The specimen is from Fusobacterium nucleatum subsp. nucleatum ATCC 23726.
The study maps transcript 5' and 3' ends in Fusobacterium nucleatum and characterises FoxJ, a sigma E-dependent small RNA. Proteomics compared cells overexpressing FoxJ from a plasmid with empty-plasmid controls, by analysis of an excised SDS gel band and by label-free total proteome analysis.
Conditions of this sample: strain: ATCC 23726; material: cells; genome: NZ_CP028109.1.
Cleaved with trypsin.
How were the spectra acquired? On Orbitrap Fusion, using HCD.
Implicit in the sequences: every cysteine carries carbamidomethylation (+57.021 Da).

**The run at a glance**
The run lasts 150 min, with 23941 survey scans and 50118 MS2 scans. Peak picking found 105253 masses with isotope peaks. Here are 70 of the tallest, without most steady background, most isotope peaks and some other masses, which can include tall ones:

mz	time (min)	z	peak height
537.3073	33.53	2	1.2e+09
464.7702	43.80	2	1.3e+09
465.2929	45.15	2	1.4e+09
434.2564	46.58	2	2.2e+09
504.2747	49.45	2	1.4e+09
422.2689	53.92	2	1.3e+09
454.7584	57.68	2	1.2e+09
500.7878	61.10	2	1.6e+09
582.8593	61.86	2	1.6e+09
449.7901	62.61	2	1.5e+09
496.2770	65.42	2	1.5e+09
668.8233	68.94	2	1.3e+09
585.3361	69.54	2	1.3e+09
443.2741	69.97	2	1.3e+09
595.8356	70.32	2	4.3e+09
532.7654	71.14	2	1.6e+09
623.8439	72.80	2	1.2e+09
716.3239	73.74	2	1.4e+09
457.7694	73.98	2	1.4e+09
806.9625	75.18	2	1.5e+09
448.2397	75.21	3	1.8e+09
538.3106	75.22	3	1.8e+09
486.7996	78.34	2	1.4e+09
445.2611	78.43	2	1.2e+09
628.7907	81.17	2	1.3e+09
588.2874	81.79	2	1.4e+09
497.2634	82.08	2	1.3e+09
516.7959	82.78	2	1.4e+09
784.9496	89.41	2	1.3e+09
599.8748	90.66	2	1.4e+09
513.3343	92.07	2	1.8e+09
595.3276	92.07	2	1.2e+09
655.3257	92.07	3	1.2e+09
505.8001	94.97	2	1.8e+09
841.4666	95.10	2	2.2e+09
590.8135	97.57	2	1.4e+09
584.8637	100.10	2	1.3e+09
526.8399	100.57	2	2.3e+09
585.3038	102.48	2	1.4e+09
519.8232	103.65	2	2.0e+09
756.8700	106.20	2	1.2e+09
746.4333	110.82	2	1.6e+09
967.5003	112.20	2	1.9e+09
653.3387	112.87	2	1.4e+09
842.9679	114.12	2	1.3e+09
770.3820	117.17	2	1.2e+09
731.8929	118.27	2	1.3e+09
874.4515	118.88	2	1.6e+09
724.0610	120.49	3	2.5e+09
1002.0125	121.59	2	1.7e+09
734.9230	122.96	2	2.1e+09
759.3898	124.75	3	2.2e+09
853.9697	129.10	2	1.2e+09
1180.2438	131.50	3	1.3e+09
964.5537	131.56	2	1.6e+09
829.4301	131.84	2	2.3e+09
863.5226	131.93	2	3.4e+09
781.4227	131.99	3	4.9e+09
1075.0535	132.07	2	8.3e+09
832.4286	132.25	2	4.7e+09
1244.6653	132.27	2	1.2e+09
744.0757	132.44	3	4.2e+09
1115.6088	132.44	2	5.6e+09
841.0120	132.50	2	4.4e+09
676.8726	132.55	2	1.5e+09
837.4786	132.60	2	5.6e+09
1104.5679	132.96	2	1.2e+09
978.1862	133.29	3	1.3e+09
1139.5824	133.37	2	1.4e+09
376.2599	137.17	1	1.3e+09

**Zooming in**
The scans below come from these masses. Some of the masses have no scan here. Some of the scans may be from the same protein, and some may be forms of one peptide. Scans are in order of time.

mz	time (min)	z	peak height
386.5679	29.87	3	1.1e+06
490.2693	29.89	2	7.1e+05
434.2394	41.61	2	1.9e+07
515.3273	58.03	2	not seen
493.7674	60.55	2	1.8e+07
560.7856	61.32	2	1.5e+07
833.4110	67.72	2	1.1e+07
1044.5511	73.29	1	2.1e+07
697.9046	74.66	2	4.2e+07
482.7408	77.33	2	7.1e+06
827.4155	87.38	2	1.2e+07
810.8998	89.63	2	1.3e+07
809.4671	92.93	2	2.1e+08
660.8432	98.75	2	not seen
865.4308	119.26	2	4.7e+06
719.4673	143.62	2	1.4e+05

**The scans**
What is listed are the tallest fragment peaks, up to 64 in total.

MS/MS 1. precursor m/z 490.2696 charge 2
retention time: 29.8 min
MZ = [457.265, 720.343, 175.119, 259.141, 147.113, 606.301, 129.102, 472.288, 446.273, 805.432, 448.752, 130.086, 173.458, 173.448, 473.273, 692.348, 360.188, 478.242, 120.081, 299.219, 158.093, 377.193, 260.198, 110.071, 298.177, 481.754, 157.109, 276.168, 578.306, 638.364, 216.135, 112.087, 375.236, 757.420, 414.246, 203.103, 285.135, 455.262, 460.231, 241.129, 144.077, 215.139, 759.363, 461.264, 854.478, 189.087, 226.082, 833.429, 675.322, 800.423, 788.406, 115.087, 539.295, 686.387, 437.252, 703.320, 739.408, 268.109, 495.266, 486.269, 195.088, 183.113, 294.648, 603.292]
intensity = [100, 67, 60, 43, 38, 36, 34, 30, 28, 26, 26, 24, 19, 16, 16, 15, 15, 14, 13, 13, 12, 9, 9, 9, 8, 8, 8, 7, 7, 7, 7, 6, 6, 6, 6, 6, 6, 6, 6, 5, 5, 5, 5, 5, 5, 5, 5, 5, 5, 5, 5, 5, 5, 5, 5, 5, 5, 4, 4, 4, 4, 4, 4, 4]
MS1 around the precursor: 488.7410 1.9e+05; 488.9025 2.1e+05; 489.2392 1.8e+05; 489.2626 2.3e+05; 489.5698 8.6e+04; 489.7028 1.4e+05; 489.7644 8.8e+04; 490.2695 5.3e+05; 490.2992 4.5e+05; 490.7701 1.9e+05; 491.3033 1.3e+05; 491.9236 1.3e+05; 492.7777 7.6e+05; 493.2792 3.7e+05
Fragment matches:
147.113	y1+
260.198	y2+
377.193	b3+
478.242	b4+
606.301	b5+
720.343	b6+
833.429	b7+
129.102	y1-H2O+
130.086	y1-NH3+
460.231	b4-H2O+
294.648	b5-H2O++
703.320	b6-NH3+
578.306	a5+
692.348	a6+
805.432	a7+
481.754	precursor-NH3++
112.087	immonium R-NH3
Top candidate: RGYTQNIK [50%]; or RGYTQNLK [50%]
Mass alone cannot separate the I and L versions.
From: Outer membrane efflux protein (tolC, D5REV9)

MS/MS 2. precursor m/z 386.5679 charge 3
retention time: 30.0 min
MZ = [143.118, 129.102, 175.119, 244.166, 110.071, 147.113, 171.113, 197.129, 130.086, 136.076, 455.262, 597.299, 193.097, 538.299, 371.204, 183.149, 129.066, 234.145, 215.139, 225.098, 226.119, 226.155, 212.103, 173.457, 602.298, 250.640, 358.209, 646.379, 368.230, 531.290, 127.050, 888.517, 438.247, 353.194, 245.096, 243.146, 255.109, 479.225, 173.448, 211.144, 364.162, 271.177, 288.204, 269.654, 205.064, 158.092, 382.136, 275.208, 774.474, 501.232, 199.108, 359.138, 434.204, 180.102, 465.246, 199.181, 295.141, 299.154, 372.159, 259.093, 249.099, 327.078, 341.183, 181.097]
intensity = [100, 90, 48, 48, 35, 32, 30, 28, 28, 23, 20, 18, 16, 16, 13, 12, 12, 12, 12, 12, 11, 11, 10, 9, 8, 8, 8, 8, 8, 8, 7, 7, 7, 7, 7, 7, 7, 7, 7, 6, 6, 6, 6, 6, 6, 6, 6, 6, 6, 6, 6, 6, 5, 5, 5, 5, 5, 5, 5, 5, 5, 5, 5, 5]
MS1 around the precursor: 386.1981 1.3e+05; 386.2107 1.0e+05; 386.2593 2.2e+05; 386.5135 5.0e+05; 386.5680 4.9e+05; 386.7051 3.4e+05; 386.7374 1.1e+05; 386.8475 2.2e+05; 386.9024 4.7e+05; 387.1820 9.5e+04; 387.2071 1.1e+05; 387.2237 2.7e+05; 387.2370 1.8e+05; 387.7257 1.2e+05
Fragment matches:
147.113	y1+
275.208	y2+
646.379	y5+
774.474	y6+
888.517	y7+
171.113	b2+
129.102	y1-H2O+
130.086	y1-NH3+
143.118	a2+
501.232	internal-NKEE
Top candidate: VAVNKEEIKK [99%]
From: MORN repeat protein (HMPREF0397_2086, D5RFV1)

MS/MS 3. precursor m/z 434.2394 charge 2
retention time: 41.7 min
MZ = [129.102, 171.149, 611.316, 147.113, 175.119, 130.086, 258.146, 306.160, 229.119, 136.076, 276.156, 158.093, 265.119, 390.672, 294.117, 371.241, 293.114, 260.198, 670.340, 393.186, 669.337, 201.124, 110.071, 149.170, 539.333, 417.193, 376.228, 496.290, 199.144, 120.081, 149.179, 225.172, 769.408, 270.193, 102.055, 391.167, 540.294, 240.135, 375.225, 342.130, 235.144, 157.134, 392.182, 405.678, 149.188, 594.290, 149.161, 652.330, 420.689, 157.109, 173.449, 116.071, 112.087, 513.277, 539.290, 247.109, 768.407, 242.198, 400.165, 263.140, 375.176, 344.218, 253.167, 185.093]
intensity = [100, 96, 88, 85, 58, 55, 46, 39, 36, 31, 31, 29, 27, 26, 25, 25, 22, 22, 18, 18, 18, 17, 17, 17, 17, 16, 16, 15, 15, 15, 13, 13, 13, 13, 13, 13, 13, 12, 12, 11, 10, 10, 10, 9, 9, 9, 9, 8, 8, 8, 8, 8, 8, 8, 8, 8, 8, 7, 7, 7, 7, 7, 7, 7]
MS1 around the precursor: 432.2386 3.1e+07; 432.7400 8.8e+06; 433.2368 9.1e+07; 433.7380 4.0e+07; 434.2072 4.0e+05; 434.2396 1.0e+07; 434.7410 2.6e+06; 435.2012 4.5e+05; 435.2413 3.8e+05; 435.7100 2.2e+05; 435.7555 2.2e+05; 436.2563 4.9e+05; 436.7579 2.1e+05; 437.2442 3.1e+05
Fragment matches: nothing assigned
Top candidate: no reliable match

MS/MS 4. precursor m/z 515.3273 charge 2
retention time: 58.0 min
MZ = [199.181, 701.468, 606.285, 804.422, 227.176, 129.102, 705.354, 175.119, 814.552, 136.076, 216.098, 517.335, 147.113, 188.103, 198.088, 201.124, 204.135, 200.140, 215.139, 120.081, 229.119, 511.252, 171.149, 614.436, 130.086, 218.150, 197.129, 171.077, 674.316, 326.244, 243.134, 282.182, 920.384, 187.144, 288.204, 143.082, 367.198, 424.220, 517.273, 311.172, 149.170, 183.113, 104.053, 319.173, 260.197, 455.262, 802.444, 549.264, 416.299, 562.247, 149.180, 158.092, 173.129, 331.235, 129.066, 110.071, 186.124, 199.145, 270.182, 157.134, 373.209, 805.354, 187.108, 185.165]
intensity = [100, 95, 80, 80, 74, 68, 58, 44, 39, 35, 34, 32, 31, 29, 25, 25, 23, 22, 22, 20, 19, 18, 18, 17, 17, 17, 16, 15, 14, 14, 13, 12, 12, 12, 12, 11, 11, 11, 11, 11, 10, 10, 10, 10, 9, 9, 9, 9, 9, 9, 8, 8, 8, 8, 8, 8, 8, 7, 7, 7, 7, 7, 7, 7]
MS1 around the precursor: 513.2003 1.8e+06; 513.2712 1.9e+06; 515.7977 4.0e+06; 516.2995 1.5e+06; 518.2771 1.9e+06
Fragment matches:
175.119	y1+
416.299	y3+
614.436	y5+
701.468	y6+
814.552	y7+
216.098	b2+
158.092	y1-NH3+
198.088	b2-H2O+
311.172	b3-H2O+
188.103	a2+
Top candidate: NTISVVLKR [80%]; or none of these [20%]
From: MORN repeat protein (HMPREF0397_2086, D5RFV1), if the peptide is right

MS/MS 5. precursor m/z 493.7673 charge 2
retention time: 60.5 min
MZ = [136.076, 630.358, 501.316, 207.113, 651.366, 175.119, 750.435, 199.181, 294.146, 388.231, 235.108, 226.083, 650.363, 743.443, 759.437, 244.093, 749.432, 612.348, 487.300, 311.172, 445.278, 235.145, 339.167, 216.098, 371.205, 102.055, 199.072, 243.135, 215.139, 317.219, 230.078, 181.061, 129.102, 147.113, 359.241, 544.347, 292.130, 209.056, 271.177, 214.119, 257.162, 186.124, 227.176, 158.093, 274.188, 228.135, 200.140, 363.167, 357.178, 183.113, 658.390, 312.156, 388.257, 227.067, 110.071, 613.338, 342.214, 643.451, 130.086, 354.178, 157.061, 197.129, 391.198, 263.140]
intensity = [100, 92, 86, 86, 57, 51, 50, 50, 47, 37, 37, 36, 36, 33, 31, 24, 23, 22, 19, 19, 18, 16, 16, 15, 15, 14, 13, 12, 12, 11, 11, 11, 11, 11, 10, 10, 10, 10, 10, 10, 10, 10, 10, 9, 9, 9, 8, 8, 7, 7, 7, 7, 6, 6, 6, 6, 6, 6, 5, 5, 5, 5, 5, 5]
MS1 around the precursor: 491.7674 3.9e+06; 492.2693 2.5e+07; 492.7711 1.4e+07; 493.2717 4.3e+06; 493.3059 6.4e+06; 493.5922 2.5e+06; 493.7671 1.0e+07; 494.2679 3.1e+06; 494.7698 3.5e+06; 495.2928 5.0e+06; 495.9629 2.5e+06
Fragment matches:
175.119	y1+
274.188	y2+
388.231	y3+
501.316	y4+
630.358	y5+
743.443	y6+
244.093	b2+
357.178	b3+
158.093	y1-NH3+
257.162	y2-NH3+
371.205	y3-NH3+
612.348	y5-H2O+
226.083	b2-H2O+
227.067	b2-NH3+
339.167	b3-H2O+
102.055	a1+
216.098	a2+
Top candidate: ENIEINVR [99%]
From: Outer membrane efflux protein (tolC, D5REV9)
Probable co-eluting peptide: AYVYQAIR [z=2] - b2+ 235.108, y3+ 359.241, y4+ 487.300, y5+ 650.363, y6+ 749.432

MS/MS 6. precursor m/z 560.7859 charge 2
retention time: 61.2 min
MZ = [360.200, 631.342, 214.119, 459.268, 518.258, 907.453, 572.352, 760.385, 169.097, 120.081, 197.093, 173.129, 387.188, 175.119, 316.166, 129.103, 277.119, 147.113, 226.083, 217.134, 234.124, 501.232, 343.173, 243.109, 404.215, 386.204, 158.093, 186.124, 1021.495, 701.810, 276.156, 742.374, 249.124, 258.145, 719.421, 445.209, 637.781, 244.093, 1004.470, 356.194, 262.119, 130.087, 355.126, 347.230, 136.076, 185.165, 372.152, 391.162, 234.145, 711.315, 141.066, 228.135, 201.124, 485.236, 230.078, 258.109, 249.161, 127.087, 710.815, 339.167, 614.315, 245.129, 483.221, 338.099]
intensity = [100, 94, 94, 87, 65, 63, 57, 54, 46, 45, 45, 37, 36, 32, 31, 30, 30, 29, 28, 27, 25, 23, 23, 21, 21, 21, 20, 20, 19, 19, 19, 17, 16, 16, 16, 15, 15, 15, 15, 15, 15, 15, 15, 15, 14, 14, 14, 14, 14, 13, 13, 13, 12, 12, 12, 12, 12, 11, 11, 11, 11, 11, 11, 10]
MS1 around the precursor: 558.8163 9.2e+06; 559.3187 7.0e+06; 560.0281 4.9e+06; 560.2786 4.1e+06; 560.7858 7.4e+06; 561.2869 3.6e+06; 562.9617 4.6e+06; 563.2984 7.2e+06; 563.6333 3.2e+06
Fragment matches:
147.113	y1+
276.156	y2+
404.215	y3+
518.258	y4+
631.342	y5+
760.385	y6+
907.453	y7+
1021.495	y8+
214.119	b2+
129.103	y1-H2O+
130.087	y1-NH3+
258.145	y2-H2O+
386.204	y3-H2O+
387.188	y3-NH3+
501.232	y4-NH3+
614.315	y5-NH3+
742.374	y6-H2O+
1004.470	y8-NH3+
197.093	b2-NH3+
343.173	b3-H2O+
186.124	a2+
228.135	internal-LN
234.124	internal-NF-CO
243.109	internal-NQ
249.124	internal-FE-CO
258.109	internal-QE
262.119	internal-NF
277.119	internal-FE
356.194	internal-LNQ
372.152	internal-NQE
391.162	internal-NFE
485.236	internal-ELNQ
120.081	immonium F
Top candidate: VNFELNQEK [99%]
From: Outer membrane efflux protein (tolC, D5REV9)

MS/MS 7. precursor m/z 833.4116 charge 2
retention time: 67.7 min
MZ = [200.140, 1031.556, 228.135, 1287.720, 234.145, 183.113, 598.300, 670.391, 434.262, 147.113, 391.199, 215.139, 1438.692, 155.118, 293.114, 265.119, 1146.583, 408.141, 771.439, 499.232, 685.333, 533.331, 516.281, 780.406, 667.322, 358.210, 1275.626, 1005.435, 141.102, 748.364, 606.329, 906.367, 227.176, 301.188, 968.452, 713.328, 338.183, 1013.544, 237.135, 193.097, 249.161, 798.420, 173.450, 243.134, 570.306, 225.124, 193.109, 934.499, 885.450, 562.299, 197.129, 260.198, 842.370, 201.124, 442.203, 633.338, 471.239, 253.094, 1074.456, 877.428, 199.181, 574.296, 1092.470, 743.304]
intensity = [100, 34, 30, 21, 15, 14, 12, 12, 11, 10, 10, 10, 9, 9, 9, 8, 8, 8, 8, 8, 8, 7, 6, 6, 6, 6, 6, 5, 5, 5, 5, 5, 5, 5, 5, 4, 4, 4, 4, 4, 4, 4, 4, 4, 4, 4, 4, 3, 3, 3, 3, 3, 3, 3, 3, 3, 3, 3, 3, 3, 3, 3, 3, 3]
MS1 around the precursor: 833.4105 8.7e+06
Fragment matches:
147.113	y1+
234.145	y2+
434.262	y4+
533.331	y5+
670.391	y6+
771.439	y7+
934.499	y8+
1031.556	y9+
516.281	y9++
1146.583	y10+
1275.626	y11+
1438.692	y12+
228.135	b2+
391.199	b3+
1013.544	y9-H2O+
200.140	a2+
183.113	internal-SI-H2O
201.124	internal-SI
237.135	internal-HV
265.119	internal-YT
293.114	internal-YE
338.183	internal-THV
408.141	internal-YED
499.232	internal-PYTH
598.300	internal-PYTHV
685.333	internal-PYTHVS
Top candidate: NIYEDPYTHVSISK [99%]
From: MORN repeat protein (HMPREF0397_2086, D5RFV1)

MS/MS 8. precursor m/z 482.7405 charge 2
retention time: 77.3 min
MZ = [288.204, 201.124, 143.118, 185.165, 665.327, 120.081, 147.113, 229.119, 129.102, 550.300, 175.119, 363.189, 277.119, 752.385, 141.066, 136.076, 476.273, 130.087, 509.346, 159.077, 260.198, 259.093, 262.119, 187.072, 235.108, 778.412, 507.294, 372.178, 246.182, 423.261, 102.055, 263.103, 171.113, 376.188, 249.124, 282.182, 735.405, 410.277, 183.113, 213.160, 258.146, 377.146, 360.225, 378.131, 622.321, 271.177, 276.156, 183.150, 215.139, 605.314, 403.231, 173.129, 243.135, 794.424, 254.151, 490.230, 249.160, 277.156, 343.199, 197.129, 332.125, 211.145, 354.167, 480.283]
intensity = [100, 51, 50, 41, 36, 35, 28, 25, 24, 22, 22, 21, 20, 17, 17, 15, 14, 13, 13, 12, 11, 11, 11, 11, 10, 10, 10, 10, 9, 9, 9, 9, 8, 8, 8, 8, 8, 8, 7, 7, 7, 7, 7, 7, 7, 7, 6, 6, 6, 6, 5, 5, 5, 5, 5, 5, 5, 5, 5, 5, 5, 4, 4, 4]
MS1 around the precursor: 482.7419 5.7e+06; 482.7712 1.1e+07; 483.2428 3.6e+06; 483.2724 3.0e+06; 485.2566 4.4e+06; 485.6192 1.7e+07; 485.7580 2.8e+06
Fragment matches:
175.119	y1+
288.204	y2+
403.231	y3+
550.300	y4+
665.327	y5+
778.412	y6+
187.072	b2+
271.177	y2-NH3+
159.077	a2+
376.188	internal-IDF
378.131	internal-DFD
120.081	immonium F
Top candidate: ADIDFDIR [98%]
From: MORN repeat protein (HMPREF0397_2086, D5RFV1)

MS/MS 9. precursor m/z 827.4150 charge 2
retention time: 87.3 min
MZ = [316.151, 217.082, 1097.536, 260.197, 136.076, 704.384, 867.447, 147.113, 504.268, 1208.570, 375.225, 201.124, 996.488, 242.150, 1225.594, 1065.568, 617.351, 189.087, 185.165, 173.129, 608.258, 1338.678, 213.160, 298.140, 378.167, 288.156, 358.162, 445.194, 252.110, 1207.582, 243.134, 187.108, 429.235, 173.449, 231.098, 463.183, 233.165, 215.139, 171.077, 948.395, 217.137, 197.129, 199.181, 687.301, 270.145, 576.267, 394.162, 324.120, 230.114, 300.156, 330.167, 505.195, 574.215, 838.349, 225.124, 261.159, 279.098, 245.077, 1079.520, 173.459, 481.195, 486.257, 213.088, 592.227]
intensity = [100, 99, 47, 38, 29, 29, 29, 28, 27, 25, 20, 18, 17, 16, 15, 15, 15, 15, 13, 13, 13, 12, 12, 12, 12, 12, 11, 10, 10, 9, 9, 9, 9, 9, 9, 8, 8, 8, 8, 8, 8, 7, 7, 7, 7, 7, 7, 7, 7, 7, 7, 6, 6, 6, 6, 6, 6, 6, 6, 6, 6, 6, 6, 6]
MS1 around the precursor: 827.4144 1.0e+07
Fragment matches:
147.113	y1+
260.197	y2+
375.225	y3+
504.268	y4+
617.351	y5+
704.384	y6+
867.447	y7+
996.488	y8+
1097.536	y9+
1225.594	y10+
1338.678	y11+
217.082	b2+
316.151	b3+
429.235	b4+
486.257	y4-H2O+
1079.520	y9-H2O+
1207.582	y10-H2O+
1208.570	y10-NH3+
298.140	b3-H2O+
189.087	a2+
288.156	a3+
173.129	internal-SI-CO
185.165	internal-VL-CO
201.124	internal-SI
213.088	internal-TE-H2O
213.160	internal-VL
215.139	internal-IE-CO
225.124	internal-IE-H2O
230.114	internal-QT
231.098	internal-TE
242.150	internal-LQ
243.134	internal-IE
245.077	internal-ED
330.167	internal-SIE
358.162	internal-IED
394.162	internal-TEY
445.194	internal-SIED
481.195	internal-TEYS
136.076	immonium Y
Top candidate: TDVLQTEYSIEDIK [99%]
From: Outer membrane efflux protein (tolC, D5REV9)

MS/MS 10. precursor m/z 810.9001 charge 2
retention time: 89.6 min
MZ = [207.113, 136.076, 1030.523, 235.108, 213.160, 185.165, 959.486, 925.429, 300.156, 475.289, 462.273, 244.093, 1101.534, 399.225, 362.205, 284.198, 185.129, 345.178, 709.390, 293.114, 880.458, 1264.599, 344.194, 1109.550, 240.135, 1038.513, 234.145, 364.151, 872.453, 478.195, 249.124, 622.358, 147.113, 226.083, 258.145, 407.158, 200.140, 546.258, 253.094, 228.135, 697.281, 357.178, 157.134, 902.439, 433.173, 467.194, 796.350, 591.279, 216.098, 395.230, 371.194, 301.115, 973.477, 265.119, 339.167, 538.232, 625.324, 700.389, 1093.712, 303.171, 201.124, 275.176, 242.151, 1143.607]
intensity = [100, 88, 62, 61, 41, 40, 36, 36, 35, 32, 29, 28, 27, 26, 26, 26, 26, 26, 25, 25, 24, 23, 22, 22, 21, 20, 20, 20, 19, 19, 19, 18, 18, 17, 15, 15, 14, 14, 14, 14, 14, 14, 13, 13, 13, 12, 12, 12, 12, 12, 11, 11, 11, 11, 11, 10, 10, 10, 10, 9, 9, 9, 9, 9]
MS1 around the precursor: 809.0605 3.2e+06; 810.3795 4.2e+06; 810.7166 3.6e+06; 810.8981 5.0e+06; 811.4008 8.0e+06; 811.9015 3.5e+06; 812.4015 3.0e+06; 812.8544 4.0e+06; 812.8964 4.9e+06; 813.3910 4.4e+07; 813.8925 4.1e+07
Fragment matches:
147.113	y1+
234.145	y2+
362.205	y3+
475.289	y4+
622.358	y5+
709.390	y6+
872.453	y7+
959.486	y8+
1030.523	y9+
1143.607	y10+
235.108	b2+
364.151	b3+
478.195	b4+
591.279	b5+
344.194	y3-H2O+
345.178	y3-NH3+
207.113	a2+
157.134	internal-IA-CO
185.129	internal-IA
200.140	internal-NI-CO
216.098	internal-QS
226.083	internal-EN-H2O
228.135	internal-NI
242.151	internal-LQ
244.093	internal-EN
265.119	internal-YE-CO
293.114	internal-YE
339.167	internal-ENI-H2O
357.178	internal-ENI
407.158	internal-YEN
136.076	immonium Y
Top candidate: AYENIASYSFLQSK [99%]
From: Outer membrane efflux protein (tolC, D5REV9)

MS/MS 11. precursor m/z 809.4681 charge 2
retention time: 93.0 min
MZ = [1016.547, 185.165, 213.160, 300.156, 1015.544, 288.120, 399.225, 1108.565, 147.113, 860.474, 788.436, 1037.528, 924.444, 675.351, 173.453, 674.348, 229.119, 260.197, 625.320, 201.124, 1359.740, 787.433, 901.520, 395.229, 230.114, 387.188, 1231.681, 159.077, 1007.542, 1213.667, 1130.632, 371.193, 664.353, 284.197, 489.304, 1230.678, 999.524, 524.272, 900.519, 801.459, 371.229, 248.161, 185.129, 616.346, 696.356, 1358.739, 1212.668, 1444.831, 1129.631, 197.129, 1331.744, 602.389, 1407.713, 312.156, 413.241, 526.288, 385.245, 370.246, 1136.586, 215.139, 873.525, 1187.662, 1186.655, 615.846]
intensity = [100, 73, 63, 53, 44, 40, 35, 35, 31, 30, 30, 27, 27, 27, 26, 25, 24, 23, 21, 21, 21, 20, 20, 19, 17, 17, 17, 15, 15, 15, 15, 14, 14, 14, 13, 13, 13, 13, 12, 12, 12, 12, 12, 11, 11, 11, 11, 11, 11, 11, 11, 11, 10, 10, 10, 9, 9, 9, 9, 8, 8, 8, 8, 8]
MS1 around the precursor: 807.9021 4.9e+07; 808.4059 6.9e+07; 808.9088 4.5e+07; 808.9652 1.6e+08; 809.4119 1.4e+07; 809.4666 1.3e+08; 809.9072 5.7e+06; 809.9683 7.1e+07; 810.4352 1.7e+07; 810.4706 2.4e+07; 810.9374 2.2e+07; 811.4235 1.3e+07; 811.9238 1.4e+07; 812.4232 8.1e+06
Fragment matches:
147.113	y1+
260.197	y2+
489.304	y4+
602.389	y5+
674.348	b6+
787.433	b7+
900.519	b8+
1015.544	b9+
370.246	y3-H2O+
371.229	y3-NH3+
675.351	b6+ isotope
788.436	b7+ isotope
901.520	b8+ isotope
1016.547	b9+ isotope
Top candidate: RVTTSELLDITQLK as its M+1 isotope [90%]
From: Outer membrane protein, OMP85 family (HMPREF0397_1768, D5REY3)
Probable co-eluting peptide: VLADIALNNATEFTK [z=2] - b2+ 213.160, y2+ 248.161, b3+ 284.197, y3+ 395.229, b4+ 399.225, y4+ 524.272, y5+ 625.320, y6+ 696.356, y8+ 924.444, y9+ 1037.528, y10+ 1108.565, y13+ 1407.713

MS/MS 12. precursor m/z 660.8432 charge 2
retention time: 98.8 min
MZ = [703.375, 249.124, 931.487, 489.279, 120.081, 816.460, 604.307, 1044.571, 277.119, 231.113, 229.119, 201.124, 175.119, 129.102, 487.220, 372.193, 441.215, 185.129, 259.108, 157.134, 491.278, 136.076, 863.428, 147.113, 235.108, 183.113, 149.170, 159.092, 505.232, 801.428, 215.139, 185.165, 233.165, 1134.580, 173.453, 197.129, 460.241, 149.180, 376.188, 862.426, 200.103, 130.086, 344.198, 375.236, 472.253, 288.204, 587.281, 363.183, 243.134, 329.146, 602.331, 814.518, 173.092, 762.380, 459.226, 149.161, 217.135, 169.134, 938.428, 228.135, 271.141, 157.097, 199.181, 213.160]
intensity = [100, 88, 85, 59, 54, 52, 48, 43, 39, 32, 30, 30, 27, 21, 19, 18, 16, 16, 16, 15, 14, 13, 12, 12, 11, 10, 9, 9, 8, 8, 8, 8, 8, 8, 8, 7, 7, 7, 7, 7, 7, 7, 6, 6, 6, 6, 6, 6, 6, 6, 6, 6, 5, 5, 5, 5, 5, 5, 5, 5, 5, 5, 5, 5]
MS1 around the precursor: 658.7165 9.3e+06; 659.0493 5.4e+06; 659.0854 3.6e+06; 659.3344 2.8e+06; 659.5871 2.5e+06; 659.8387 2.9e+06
Fragment matches:
175.119	y1+
288.204	y2+
375.236	y3+
489.279	y4+
604.307	y5+
703.375	y6+
816.460	y7+
931.487	y8+
1044.571	y9+
277.119	b2+
505.232	b4+
472.253	y4-NH3+
587.281	y5-NH3+
259.108	b2-H2O+
372.193	b3-H2O+
487.220	b4-H2O+
249.124	a2+
183.113	internal-SI-H2O
185.165	internal-IV-CO
201.124	internal-SI
213.160	internal-IV
229.119	internal-LD
329.146	internal-VDN
376.188	internal-FLD
120.081	immonium F
Top candidate: EFLDIVDNSIR [99%]
From: MORN repeat protein (HMPREF0397_2086, D5RFV1)

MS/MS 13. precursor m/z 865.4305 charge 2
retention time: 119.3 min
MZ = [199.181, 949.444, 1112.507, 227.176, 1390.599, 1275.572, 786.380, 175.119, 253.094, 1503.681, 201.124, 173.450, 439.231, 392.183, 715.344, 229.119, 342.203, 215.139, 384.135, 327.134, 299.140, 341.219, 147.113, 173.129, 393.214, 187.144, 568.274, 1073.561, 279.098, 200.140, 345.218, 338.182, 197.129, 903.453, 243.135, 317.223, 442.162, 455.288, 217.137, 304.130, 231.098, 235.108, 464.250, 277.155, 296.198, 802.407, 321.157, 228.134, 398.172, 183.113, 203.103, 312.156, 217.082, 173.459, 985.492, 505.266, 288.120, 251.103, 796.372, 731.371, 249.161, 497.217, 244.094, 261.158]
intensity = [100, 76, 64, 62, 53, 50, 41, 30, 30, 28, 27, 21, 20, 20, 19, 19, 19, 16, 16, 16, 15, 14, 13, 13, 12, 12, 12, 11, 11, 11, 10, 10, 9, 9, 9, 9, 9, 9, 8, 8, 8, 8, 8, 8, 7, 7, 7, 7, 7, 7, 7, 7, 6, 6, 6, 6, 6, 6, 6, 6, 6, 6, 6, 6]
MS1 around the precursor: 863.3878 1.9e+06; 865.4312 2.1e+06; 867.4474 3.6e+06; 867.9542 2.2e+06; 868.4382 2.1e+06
Fragment matches:
175.119	y1+
338.182	y2+
439.231	y3+
568.274	y4+
715.344	y5+
786.380	y6+
949.444	y7+
1112.507	y8+
1275.572	y9+
1390.599	y10+
1503.681	y11+
227.176	b2+
455.288	b4+
321.157	y2-NH3+
199.181	a2+
201.124	internal-LD-CO
203.103	internal-ET-CO
229.119	internal-LD
231.098	internal-ET
235.108	internal-YA
251.103	internal-DY-CO
279.098	internal-DY
299.140	internal-YY-CO
327.134	internal-YY
342.203	internal-LLD
392.183	internal-LDY
398.172	internal-YYA
442.162	internal-DYY
505.266	internal-LLDY
Top candidate: LLLDYYYAFETYR [99%]
From: Outer membrane efflux protein (tolC, D5REV9)

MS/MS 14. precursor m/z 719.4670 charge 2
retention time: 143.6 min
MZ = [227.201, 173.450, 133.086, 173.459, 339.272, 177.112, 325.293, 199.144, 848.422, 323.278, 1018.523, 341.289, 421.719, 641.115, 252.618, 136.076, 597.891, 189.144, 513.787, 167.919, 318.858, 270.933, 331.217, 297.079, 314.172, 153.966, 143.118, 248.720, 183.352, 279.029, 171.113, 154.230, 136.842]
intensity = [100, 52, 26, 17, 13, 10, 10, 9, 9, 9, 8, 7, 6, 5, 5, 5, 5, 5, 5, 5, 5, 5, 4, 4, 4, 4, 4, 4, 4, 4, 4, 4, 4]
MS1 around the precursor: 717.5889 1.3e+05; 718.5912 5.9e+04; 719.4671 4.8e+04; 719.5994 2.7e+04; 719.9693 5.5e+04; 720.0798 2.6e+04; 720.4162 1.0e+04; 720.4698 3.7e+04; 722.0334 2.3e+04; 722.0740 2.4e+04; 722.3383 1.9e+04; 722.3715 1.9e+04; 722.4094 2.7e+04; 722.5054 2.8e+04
Fragment matches: nothing assigned
Top candidate: unidentified

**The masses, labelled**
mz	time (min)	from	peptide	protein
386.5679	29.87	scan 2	VAVNKEEIKK	MORN repeat protein (D5RFV1)
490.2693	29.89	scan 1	RGYTQNIK (I or L uncertain)	tolC
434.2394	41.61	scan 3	not assigned	-
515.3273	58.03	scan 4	NTISVVLKR (uncertain)	MORN repeat protein (D5RFV1), if the peptide is right
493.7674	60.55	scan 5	ENIEINVR	tolC
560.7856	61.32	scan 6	VNFELNQEK	tolC
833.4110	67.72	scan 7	NIYEDPYTHVSISK	MORN repeat protein (D5RFV1)
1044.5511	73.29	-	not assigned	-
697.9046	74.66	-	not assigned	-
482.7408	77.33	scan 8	ADIDFDIR	MORN repeat protein (D5RFV1)
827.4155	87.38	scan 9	TDVLQTEYSIEDIK	tolC
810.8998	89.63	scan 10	AYENIASYSFLQSK	tolC
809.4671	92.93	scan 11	RVTTSELLDITQLK as its M+1 isotope	Outer membrane protein, OMP85 family (D5REY3)
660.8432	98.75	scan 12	EFLDIVDNSIR	MORN repeat protein (D5RFV1)
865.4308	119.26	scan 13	LLLDYYYAFETYR	tolC
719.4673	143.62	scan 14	not assigned	-

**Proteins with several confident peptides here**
- Scans 1, 5, 6, 9, 10 and 13: 6 peptides of Outer membrane efflux protein (tolC, D5REV9). These scans cover residues 89-96, 116-129, 179-192, 339-346, 371-379 and 407-419 of its 423 residues.
- Scans 2, 7, 8 and 12: 4 peptides of MORN repeat protein (HMPREF0397_2086, D5RFV1). These scans cover residues 20-27, 91-111 and 115-128 of its 329 residues. Scan 4 may belong here too.